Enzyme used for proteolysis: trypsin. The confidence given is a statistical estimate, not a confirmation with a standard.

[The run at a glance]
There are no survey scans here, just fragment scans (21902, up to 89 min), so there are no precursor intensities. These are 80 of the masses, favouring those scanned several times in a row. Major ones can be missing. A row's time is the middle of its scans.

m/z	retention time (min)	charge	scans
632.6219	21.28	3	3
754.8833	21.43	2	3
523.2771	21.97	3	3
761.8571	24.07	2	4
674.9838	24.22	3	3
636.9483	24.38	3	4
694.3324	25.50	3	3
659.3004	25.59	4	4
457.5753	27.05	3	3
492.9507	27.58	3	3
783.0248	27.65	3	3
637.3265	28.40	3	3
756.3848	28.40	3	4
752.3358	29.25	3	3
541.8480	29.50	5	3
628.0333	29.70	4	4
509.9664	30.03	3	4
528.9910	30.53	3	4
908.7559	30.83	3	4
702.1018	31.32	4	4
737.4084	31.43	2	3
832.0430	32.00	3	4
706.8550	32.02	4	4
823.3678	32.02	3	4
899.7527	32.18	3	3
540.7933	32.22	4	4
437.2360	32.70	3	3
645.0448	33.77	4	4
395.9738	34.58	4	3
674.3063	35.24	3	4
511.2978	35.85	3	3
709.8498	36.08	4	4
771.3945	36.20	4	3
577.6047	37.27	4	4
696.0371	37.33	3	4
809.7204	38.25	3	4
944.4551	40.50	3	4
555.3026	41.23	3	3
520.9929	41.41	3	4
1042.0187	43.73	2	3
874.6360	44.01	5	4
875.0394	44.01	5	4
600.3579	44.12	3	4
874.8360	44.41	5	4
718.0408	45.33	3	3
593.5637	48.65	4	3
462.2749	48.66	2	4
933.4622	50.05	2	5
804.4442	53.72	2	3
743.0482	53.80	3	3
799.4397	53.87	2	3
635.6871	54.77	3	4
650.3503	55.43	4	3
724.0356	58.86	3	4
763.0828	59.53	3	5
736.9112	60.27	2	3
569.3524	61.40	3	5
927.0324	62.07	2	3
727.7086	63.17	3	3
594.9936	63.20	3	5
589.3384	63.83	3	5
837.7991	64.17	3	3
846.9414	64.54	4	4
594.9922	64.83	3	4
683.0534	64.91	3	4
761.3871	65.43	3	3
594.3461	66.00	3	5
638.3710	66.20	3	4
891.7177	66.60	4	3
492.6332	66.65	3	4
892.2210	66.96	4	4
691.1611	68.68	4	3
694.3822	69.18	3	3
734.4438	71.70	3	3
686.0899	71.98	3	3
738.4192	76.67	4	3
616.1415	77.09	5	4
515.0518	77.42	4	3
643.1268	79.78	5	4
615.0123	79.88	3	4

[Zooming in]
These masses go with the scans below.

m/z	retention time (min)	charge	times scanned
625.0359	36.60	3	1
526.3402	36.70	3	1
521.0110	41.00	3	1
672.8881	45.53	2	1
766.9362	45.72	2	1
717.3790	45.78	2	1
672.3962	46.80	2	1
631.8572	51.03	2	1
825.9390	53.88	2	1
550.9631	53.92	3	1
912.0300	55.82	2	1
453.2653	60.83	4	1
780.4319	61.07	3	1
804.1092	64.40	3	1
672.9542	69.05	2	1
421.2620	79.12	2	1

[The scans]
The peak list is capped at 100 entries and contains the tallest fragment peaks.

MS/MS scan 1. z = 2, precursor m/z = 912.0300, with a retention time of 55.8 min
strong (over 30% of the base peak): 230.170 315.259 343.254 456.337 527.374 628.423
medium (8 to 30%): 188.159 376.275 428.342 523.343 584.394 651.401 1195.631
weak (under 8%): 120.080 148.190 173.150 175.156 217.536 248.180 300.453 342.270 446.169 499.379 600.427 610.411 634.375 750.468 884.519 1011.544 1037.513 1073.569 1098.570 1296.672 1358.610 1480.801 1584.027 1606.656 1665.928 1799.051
Identified fragments: nothing assigned
Suggested sequence: no reliable match

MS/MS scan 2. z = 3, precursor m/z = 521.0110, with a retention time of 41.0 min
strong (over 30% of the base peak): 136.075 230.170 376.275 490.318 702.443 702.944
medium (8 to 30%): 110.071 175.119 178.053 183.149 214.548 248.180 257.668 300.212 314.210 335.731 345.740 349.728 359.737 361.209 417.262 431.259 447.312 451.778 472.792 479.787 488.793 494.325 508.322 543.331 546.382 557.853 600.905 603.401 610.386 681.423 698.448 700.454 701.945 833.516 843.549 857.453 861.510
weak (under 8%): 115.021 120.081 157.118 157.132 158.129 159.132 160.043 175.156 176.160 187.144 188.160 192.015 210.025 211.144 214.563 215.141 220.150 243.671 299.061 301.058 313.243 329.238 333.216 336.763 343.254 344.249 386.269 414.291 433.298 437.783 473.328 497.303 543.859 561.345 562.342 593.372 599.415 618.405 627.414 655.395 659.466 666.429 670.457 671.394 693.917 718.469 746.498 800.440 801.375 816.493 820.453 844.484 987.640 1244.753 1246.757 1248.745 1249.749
Identified fragments: y1 at 376.28, y2 at 447.31, y3 at 546.38, y4 at 659.47, y5 at 746.50, y6 at 843.55, y7^2 at 600.91, b1 at 361.21, b2 at 718.47, b2^2 at 359.74, b4^2 at 451.78, b5^2 at 508.32, b6^2 at 557.85, b7^2 at 593.37, b2-H2O at 700.45, a1 at 333.22, cleaved tag at 230.17
Suggested sequence: [TMT6plex]-MK[TMT6plex]PSIVAK[TMT6plex]
Confidence: firm, 99%
Likely interfering peptide: [TMT6plex]-RQLAYPINK[TMT6plex], 3+, precursor 520.99. Ions: y2 at 490.32, y3 at 603.40, b3 at 627.41, b4 at 698.45, b5 at 861.51

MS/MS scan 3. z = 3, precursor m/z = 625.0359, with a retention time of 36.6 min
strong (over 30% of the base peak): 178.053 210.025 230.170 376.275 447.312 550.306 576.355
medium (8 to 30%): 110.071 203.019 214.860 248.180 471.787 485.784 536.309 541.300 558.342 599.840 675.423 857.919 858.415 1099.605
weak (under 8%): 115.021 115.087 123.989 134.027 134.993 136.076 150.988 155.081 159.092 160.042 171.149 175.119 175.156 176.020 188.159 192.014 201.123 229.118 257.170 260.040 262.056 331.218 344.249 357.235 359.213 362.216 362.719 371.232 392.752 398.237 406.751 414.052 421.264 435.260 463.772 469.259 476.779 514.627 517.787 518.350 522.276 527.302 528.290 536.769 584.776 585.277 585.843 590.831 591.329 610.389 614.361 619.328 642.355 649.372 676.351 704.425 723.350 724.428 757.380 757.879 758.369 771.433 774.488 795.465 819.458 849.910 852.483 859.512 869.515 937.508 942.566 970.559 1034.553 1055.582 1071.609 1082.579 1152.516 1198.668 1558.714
Identified fragments: y1 at 376.28, y2 at 447.31, y3 at 576.36, y4 at 675.42, y5 at 774.49, b4^2 at 371.23, b5^2 at 406.75, b6 at 869.52, b6^2 at 435.26, b7 at 970.56, b7^2 at 485.78, b8 at 1099.61, b8^2 at 550.31, b9 at 1198.67, b9^2 at 599.84, b10^2 at 649.37, y3-H2O at 558.34, b3-NH3 at 610.39, b4-NH3 at 724.43, b4-NH3^2 at 362.72, b5-NH3 at 795.47, b5-NH3^2 at 398.24, b6-NH3 at 852.48, b7-H2O^2 at 476.78, b8-NH3 at 1082.58, b8-H2O^2 at 541.30, b9-H2O^2 at 590.83, b9-NH3^2 at 591.33, a7 at 942.57, a8 at 1071.61, cleaved tag at 230.17
Suggested sequence: [TMT6plex]-RIQNAGTEVVEAK[TMT6plex]
Confidence: firm, 99%

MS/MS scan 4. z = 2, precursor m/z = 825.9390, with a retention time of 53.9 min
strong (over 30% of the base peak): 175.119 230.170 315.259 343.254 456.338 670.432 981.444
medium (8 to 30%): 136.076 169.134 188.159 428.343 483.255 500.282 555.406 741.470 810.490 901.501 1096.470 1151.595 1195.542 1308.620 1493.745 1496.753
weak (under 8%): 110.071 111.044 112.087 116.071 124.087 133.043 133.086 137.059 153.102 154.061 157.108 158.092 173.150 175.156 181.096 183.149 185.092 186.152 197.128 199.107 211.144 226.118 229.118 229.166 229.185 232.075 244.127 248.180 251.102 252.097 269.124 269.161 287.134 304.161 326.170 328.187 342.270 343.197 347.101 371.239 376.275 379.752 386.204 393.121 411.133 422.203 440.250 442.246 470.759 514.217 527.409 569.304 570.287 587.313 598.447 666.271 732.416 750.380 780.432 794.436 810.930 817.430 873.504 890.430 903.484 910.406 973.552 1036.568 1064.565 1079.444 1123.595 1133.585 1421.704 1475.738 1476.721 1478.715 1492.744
Identified fragments: y1 at 175.12, y2 at 304.16, y4 at 500.28, y5 at 587.31, y6 at 750.38, y7 at 910.41, y8 at 981.44, y9 at 1096.47, y10 at 1195.54, y11 at 1308.62, b1 at 343.25, b2 at 456.34, b3 at 555.41, b4 at 670.43, b5 at 741.47, b6 at 901.50, b7 at 1064.57, b8 at 1151.60, y1-H2O at 157.11, y1-NH3 at 158.09, y2-NH3 at 287.13, y3-NH3 at 386.20, y4-NH3 at 483.26, y5-H2O at 569.30, y5-NH3 at 570.29, y9-NH3 at 1079.44, b8-H2O at 1133.59, a1 at 315.26, a2 at 428.34, a3 at 527.41, a6 at 873.50, a7 at 1036.57, a8 at 1123.60, precursor-NH3^2 at 817.43, internal PV-CO at 169.13, internal SP at 185.09, internal PV at 197.13, internal VE at 229.12, internal AC[Carbamidomethyl] at 232.08, internal YS at 251.10, internal PVE at 326.17, internal LVD at 328.19, internal DAC[Carbamidomethyl] at 347.10, internal C[Carbamidomethyl]YS-H2O at 393.12, internal C[Carbamidomethyl]YS at 411.13, imm(R-NH3) at 112.09, imm(C(cam)) at 133.04, imm(Y) at 136.08, cleaved tag at 230.17
Suggested sequence: [TMT6plex]-LLVDAC[Carbamidomethyl]YSPVER
Confidence: firm, 99%

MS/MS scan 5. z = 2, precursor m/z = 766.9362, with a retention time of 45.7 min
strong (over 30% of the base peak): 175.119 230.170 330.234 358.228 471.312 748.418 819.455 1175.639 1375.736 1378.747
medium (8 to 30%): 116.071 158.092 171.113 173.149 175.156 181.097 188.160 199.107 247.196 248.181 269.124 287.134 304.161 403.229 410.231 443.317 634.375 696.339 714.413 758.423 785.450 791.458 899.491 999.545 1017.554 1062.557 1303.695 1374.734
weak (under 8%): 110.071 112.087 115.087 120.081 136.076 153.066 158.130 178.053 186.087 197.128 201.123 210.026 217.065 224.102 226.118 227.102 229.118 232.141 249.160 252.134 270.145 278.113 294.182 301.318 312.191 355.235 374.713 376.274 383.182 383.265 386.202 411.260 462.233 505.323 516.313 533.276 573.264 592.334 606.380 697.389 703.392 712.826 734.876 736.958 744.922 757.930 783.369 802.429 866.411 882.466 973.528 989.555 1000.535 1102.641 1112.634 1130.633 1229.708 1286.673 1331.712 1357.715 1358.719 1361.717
Identified fragments: y1 at 175.12, y2 at 304.16, y3 at 403.23, y4 at 516.31, y6 at 714.41, y7 at 785.45, y8 at 899.49, y9 at 1062.56, y10 at 1175.64, b1 at 358.23, b2 at 471.31, b3 at 634.38, b4 at 748.42, b5 at 819.46, b7 at 1017.55, b8 at 1130.63, b9 at 1229.71, y1-NH3 at 158.09, y2-NH3 at 287.13, y3-NH3 at 386.20, y6-NH3 at 697.39, y8-NH3 at 882.47, b5-NH3 at 802.43, b7-H2O at 999.55, b7-NH3 at 1000.54, b8-H2O at 1112.63, a1 at 330.23, a2 at 443.32, a3 at 606.38, a5 at 791.46, a7 at 989.56, a8 at 1102.64, precursor-H2O^2 at 757.93, precursor-NH3^2 at 758.42, internal PT-CO at 171.11, internal PT-H2O at 181.10, internal NA at 186.09, internal PT at 199.11, internal VE-CO at 201.12, internal VE at 229.12, internal APT-H2O at 252.13, internal APT at 270.15, internal YN at 278.11, internal PTI-H2O at 294.18, internal PTI at 312.19, internal PTIV at 411.26, internal LYNA at 462.23, imm(R-NH3) at 112.09, imm(Y) at 136.08, cleaved tag at 230.17
Suggested sequence: [TMT6plex]-QLYNAPTIVER
Confidence: firm, 99%

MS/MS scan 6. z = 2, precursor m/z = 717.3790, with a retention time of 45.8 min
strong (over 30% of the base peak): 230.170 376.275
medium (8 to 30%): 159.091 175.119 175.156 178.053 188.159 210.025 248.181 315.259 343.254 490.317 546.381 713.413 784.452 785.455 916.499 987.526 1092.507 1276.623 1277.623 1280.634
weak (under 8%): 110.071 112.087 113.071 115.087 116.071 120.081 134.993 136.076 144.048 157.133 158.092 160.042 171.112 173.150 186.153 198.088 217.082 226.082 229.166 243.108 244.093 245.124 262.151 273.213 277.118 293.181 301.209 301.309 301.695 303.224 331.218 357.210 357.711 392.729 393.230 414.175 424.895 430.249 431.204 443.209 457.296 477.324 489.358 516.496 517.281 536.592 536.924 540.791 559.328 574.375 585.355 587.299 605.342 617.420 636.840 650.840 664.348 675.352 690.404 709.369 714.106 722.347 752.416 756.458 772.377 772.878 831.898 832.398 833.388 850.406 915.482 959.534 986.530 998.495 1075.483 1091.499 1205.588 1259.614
Identified fragments: y1 at 175.12, y2 at 262.15, y9 at 1091.50, b1 at 343.25, b2 at 457.30, b3 at 585.36, b4 at 713.41, b5 at 784.45, b6 at 915.48, b7 at 986.53, y1-NH3 at 158.09, y2-NH3 at 245.12, y3-NH3 at 431.20, a1 at 315.26, a5 at 756.46, imm(R-NH3) at 112.09, imm(W) at 159.09, cleaved tag at 230.17
Suggested sequence: [TMT6plex]-INQQAMAWSR
Confidence: firm, 99%
Likely interfering peptide: [TMT6plex]-AESFTTTNRYFDNK[TMT6plex], 3+, precursor 718.04. Ions: y1 at 376.28, b2 at 430.25, y2 at 490.32, b3 at 517.28, y3 at 605.34, b4 at 664.35, y4 at 752.42

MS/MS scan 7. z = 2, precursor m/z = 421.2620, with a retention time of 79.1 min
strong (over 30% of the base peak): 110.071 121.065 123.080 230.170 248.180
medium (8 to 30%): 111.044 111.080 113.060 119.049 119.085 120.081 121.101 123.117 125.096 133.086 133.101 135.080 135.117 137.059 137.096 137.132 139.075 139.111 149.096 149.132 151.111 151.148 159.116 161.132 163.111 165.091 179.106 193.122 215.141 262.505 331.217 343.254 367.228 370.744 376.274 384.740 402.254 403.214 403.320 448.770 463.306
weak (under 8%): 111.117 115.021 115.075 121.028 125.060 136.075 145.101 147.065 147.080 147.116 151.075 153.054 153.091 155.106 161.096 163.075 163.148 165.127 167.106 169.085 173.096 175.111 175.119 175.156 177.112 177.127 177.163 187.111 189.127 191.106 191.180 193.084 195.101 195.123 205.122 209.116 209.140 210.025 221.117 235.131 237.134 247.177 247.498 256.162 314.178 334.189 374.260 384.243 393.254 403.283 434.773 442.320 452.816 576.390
Identified fragments: nothing assigned
Suggested sequence: unknown

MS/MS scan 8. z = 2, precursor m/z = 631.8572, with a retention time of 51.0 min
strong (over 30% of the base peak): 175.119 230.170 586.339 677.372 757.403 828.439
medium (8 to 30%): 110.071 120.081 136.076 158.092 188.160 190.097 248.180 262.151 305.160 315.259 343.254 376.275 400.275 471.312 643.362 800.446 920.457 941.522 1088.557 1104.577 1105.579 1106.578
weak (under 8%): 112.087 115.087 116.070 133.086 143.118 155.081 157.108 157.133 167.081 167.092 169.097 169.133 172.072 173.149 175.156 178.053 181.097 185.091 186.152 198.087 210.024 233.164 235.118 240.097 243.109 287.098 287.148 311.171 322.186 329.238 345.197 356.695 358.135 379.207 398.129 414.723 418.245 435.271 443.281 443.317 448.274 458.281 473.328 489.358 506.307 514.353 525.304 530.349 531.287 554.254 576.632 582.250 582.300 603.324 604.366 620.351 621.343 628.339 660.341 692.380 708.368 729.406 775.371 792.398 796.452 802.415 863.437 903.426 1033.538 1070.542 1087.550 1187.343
Identified fragments: y1 at 175.12, y2 at 322.19, y3 at 435.27, y4 at 506.31, y5 at 620.35, y6 at 677.37, y7 at 792.40, y8 at 863.44, y9 at 920.46, b1 at 343.25, b2 at 400.28, b3 at 471.31, b4 at 586.34, b5 at 643.36, b6 at 757.40, b7 at 828.44, b8 at 941.52, y1-H2O at 157.11, y1-NH3 at 158.09, y2-NH3 at 305.16, y3-NH3 at 418.25, y5-NH3 at 603.32, y6-NH3 at 660.34, y7-NH3 at 775.37, y9-NH3 at 903.43, a1 at 315.26, a3 at 443.32, a6 at 729.41, a7 at 800.45, internal GN at 172.07, internal GNA at 243.11, internal DGN at 287.10, internal ADGN at 358.14, imm(R-NH3) at 112.09, imm(F) at 120.08, cleaved tag at 230.17
Suggested sequence: [TMT6plex]-LGADGNALFR
Confidence: firm, 99%

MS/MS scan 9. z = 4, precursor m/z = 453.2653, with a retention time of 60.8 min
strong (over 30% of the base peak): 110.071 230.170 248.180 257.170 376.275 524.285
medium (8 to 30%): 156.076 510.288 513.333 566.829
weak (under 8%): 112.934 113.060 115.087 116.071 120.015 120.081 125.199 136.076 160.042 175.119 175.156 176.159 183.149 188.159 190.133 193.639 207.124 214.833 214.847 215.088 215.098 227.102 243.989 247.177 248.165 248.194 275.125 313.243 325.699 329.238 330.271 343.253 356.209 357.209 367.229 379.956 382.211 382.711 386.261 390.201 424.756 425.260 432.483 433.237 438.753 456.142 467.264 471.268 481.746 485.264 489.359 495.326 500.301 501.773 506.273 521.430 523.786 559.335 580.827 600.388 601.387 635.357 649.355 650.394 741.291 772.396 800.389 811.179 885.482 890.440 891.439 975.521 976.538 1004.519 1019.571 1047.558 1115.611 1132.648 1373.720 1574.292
Identified fragments: y1 at 376.28, y2 at 513.33, y2^2 at 257.17, y3 at 650.39, y3^2 at 325.70, b1 at 343.25, b4 at 600.39, b10^2 at 649.36, y2-H2O at 495.33, internal HH at 275.13, imm(H) at 110.07, imm(F) at 120.08, cleaved tag at 230.17
Suggested sequence: [TMT6plex]-LGSILNEFGHHK[TMT6plex]
Confidence: tentative, 40%
Lower-ranked matches: none of these - tentative, 60%

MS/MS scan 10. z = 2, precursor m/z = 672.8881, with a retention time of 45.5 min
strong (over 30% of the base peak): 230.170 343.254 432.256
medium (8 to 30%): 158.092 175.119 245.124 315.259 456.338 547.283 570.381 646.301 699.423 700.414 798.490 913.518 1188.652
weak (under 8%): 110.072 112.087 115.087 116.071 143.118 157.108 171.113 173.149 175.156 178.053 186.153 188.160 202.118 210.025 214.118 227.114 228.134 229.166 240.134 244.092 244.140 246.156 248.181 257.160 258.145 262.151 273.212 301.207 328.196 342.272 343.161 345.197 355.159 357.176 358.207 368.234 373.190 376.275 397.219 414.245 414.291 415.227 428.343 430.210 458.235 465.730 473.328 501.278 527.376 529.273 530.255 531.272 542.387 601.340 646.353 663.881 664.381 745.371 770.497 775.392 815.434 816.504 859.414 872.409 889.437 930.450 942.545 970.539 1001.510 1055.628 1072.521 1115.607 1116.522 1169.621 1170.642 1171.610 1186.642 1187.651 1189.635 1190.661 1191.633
Identified fragments: y1 at 175.12, y2 at 262.15, y4 at 432.26, y5 at 547.28, y6 at 646.35, y7 at 775.39, y8 at 889.44, b1 at 343.25, b2 at 456.34, b3 at 570.38, b4 at 699.42, b5 at 798.49, b6 at 913.52, b7 at 970.54, y1-H2O at 157.11, y1-NH3 at 158.09, y2-H2O at 244.14, y2-NH3 at 245.12, y3-NH3 at 358.21, y4-H2O at 414.25, y4-NH3 at 415.23, y5-H2O at 529.27, y5-NH3 at 530.26, y8-NH3 at 872.41, a1 at 315.26, a2 at 428.34, a3 at 542.39, a5 at 770.50, a7 at 942.55, precursor-H2O^2 at 663.88, internal GI-CO at 143.12, internal GI at 171.11, internal IN at 228.13, internal GIS-H2O at 240.13, internal NE at 244.09, internal GIS at 258.15, internal NEV at 343.16, internal INE at 357.18, imm(R-NH3) at 112.09, cleaved tag at 230.17, precursor-H2O^2 isotope at 664.38
Suggested sequence: [TMT6plex]-IINEVN[Deamidated]GISR
Confidence: firm, 99%

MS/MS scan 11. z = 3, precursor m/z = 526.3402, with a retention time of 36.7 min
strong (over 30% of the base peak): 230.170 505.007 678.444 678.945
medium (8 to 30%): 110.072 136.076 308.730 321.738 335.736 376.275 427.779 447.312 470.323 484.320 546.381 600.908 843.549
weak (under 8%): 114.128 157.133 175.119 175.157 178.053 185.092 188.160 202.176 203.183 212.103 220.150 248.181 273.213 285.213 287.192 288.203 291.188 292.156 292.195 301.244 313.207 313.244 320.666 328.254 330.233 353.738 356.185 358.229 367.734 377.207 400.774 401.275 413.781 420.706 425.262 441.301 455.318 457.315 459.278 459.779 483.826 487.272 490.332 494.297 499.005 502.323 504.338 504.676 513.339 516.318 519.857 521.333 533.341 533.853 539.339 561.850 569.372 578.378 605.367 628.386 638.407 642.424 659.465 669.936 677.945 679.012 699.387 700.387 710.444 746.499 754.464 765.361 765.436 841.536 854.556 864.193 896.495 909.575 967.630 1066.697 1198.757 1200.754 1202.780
Against scan 2, this peptide measures about 15.99 Da heavier. Shared peaks include that scan's y1, y2, y3, y4, y5, y6 and y7^2. Shifted by that mass, divided by the ion's charge: that scan's b1 to 377.21, b2^2 to 367.73, b4^2 to 459.78, b5^2 to 516.32.
Identified fragments: y1 at 376.28, y2 at 447.31, y3 at 546.38, y4 at 659.47, y4^2 at 330.23, y5 at 746.50, y6 at 843.55, y7^2 at 600.91, b1 at 377.21, b2^2 at 367.73, b4^2 at 459.78, b5^2 at 516.32, b5-CH4SO at 967.63, b6-CH4SO at 1066.70, precursor-CH4SO^3 at 505.01, cleaved tag at 230.17
Suggested sequence: [TMT6plex]-M[Oxidation]K[TMT6plex]PSIVAK[TMT6plex]
Confidence: firm, 99%

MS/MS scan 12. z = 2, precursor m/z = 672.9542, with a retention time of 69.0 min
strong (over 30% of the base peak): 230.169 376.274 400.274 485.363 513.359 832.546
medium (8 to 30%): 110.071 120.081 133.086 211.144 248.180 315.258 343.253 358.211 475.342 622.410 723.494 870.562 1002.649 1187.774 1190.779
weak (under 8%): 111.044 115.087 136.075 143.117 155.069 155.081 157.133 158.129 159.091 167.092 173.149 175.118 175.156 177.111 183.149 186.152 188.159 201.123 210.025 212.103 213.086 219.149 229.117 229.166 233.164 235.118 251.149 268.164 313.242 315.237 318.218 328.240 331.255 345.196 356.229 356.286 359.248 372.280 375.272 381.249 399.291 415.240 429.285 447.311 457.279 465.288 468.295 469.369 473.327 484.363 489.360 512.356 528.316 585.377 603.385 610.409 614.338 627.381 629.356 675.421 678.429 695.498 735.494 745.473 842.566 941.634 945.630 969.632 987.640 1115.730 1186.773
Identified fragments: y1 at 376.27, y2 at 475.34, y3 at 622.41, y4 at 735.49, y5 at 832.55, y6 at 945.63, y7 at 1002.65, b1 at 343.25, b2 at 400.27, b3 at 513.36, b4 at 610.41, b5 at 723.49, b6 at 870.56, b7 at 969.63, y1-NH3 at 359.25, a1 at 315.26, a2 at 372.28, a3 at 485.36, a5 at 695.50, a6 at 842.57, a7 at 941.63, internal LP-CO at 183.15, internal LP at 211.14, internal GLP at 268.16, internal PLF at 358.21, internal GLPL at 381.25, internal PLFV at 457.28, imm(F) at 120.08, cleaved tag at 230.17
Suggested sequence: [TMT6plex]-LGLPLFVK[TMT6plex]
Confidence: firm, 99%

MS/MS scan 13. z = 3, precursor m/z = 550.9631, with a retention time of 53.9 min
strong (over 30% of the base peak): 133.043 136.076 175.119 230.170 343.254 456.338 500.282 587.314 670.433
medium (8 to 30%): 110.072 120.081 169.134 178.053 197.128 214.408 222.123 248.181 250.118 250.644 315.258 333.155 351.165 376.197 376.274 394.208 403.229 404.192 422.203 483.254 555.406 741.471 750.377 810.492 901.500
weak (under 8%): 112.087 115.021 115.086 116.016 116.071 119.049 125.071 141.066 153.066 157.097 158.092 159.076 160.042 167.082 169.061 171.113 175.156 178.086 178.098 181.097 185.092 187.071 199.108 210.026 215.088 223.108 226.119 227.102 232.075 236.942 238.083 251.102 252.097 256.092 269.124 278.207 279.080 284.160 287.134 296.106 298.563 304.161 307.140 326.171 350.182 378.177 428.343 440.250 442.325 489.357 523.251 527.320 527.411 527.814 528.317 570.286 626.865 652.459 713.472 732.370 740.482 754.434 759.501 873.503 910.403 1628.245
The same neutral mass as scan 4, in a different charge state and at about the same time. Recurring here: that scan's b5, b6, y1, y2, y4, y5, y6 and y7.
Identified fragments: y1 at 175.12, y2 at 304.16, y3 at 403.23, y4 at 500.28, y4^2 at 250.64, y5 at 587.31, y6 at 750.38, y7 at 910.40, b1 at 343.25, b2 at 456.34, b3 at 555.41, b4 at 670.43, b5 at 741.47, b6 at 901.50, y1-NH3 at 158.09, y2-NH3 at 287.13, y4-NH3 at 483.25, y5-NH3 at 570.29, y6-H2O at 732.37, a1 at 315.26, a2 at 428.34, a3 at 527.41, a5 at 713.47, a6 at 873.50, internal SP-CO at 157.10, internal DA-CO at 159.08, internal SP-H2O at 167.08, internal PV-CO at 169.13, internal SP at 185.09, internal DA at 187.07, internal PV at 197.13, internal YS-CO at 223.11, internal AC[Carbamidomethyl] at 232.08, internal YS at 251.10, internal SPV at 284.16, internal PVE at 326.17, imm(R-NH3) at 112.09, imm(C(cam)) at 133.04, imm(Y) at 136.08, cleaved tag at 230.17
Suggested sequence: [TMT6plex]-LLVDAC[Carbamidomethyl]YSPVER
Confidence: firm, 99%

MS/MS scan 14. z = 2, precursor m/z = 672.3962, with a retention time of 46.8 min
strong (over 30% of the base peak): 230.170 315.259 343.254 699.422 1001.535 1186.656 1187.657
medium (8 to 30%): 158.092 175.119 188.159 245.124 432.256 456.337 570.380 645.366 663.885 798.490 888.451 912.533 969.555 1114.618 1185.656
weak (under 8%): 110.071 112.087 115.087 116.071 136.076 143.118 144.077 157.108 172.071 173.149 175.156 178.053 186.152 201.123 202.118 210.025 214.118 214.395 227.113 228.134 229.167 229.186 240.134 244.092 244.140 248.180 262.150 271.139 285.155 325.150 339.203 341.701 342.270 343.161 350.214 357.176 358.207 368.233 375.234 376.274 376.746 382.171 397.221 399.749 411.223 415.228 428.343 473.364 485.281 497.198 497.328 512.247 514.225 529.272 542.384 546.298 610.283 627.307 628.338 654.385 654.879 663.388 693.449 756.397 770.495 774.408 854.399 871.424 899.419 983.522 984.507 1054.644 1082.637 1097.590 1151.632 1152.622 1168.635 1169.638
Against scan 10, this peptide measures about 0.98 Da lighter. The peaks in common include scan 10's b1, b2, b3, b4, b5, y1, y2 and y4. Moved by the same mass: scan 10's b6 to 912.53, b7 to 969.56, y5 to 546.30, y6 to 645.37, y7 to 774.41.
Identified fragments: y1 at 175.12, y2 at 262.15, y3 at 375.23, y4 at 432.26, y5 at 546.30, y6 at 645.37, y7 at 774.41, y8 at 888.45, y9 at 1001.54, b1 at 343.25, b2 at 456.34, b3 at 570.38, b4 at 699.42, b5 at 798.49, b6 at 912.53, b7 at 969.56, b8 at 1082.64, y1-H2O at 157.11, y1-NH3 at 158.09, y2-H2O at 244.14, y2-NH3 at 245.12, y3-NH3 at 358.21, y4-NH3 at 415.23, y5-NH3 at 529.27, y6-NH3 at 628.34, y7-H2O at 756.40, y8-NH3 at 871.42, y9-H2O at 983.52, y9-NH3 at 984.51, a1 at 315.26, a2 at 428.34, a3 at 542.38, a5 at 770.50, a8 at 1054.64, precursor-H2O^2 at 663.39, precursor-NH3^2 at 663.89, internal NG-CO at 144.08, internal NG at 172.07, internal IS at 201.12, internal VN at 214.12, internal IN at 228.13, internal NE at 244.09, internal VNG at 271.14, internal NGI at 285.16, internal NEV-H2O at 325.15, internal NEV at 343.16, internal INE at 357.18, imm(R-NH3) at 112.09, cleaved tag at 230.17
Suggested sequence: [TMT6plex]-IINEVNGISR
Confidence: firm, 99%

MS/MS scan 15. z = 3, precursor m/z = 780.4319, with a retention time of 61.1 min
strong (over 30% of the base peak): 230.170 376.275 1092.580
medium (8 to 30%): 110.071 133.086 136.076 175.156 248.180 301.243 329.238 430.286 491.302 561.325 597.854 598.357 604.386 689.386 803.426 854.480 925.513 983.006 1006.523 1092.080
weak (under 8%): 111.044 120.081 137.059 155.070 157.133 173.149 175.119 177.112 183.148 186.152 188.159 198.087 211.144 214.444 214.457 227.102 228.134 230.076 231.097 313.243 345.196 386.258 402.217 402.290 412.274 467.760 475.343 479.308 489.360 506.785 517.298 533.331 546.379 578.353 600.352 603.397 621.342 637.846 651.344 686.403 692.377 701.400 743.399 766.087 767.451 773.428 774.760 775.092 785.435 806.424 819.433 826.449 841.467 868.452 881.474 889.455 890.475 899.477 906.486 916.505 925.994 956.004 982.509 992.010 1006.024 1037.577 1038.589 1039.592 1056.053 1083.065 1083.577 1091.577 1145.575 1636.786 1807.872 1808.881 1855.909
Identified fragments: y1 at 376.28, y2 at 491.30, y3 at 604.39, y4 at 767.45, y5 at 854.48, y6 at 925.51, y8^2 at 597.85, y15^2 at 1006.02, b1 at 329.24, b2 at 430.29, b3 at 561.33, b4 at 689.39, b5 at 803.43, b6 at 916.51, b8 at 1145.58, b9^2 at 651.34, b11^2 at 743.40, b13^2 at 868.45, b15^2 at 982.51, y13-NH3^2 at 881.47, b2-H2O at 412.27, b6-NH3 at 899.48, a1 at 301.24, a2 at 402.29, a3 at 533.33, precursor-NH3^3 at 774.76, imm(Y) at 136.08, cleaved tag at 230.17, y8^2 isotope at 598.36, precursor-NH3^3 isotope at 775.09
Suggested sequence: [TMT6plex]-VTMQNLNDRLASYLDK[TMT6plex]
Confidence: firm, 99%

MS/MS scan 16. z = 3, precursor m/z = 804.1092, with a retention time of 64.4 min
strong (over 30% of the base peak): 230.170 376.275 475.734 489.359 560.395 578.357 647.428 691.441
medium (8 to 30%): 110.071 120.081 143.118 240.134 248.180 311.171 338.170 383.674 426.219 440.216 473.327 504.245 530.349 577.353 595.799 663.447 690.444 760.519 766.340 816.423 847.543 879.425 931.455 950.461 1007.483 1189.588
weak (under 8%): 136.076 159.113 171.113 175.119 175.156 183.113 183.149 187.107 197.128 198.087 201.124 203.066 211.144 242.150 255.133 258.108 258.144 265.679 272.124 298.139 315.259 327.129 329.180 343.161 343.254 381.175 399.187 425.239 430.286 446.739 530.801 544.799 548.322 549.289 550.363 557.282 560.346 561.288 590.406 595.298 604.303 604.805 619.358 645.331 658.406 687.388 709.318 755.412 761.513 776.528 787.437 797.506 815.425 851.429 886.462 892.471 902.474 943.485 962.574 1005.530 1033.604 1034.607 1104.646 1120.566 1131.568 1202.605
Identified fragments: y1 at 376.28, y2 at 489.36, y3 at 560.40, y4 at 647.43, y6 at 847.54, y7 at 962.57, y8 at 1033.60, y9 at 1104.65, b3 at 549.29, b4 at 709.32, b5 at 766.34, b6 at 879.43, b7 at 950.46, b8 at 1007.48, b9 at 1120.57, b6-CH4SO at 815.43, b7-CH4SO at 886.46, b8-CH4SO at 943.49, b10-H2O at 1189.59, a6 at 851.43, internal GLS-H2O at 240.13, internal GIA at 242.15, internal AAD at 258.11, internal GLS at 258.14, internal AGLS at 329.18, cleaved tag at 230.17, y8 isotope at 1034.61
Suggested sequence: [TMT6plex]-TM[Oxidation]AC[Carbamidomethyl]GIAGLSVAADSLSAIK[TMT6plex]
Confidence: firm, 99%
Likely interfering peptide: [TMT6plex]-STPTAEDVTAPLVDEGAPGK[TMT6plex], 3+, precursor 805.10. Ions: y3 at 530.35, y5 at 658.41, b5 at 687.39, b6 at 816.42, y7 at 902.47, b7 at 931.46, b9 at 1131.57, b10 at 1202.61

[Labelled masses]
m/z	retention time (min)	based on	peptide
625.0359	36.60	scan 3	[TMT6plex]-RIQNAGTEVVEAK[TMT6plex]
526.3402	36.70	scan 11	[TMT6plex]-M[Oxidation]K[TMT6plex]PSIVAK[TMT6plex]
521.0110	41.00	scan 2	[TMT6plex]-MK[TMT6plex]PSIVAK[TMT6plex]
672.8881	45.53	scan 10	[TMT6plex]-IINEVN[Deamidated]GISR
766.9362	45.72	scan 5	[TMT6plex]-QLYNAPTIVER
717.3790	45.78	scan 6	[TMT6plex]-INQQAMAWSR
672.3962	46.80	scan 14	[TMT6plex]-IINEVNGISR
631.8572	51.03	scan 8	[TMT6plex]-LGADGNALFR
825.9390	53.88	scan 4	[TMT6plex]-LLVDAC[Carbamidomethyl]YSPVER
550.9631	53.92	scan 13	[TMT6plex]-LLVDAC[Carbamidomethyl]YSPVER
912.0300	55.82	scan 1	not assigned
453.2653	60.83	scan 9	[TMT6plex]-LGSILNEFGHHK[TMT6plex] (only a guess)
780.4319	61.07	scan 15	[TMT6plex]-VTMQNLNDRLASYLDK[TMT6plex]
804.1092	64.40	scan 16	[TMT6plex]-TM[Oxidation]AC[Carbamidomethyl]GIAGLSVAADSLSAIK[TMT6plex]
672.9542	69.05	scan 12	[TMT6plex]-LGLPLFVK[TMT6plex]
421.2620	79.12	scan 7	not assigned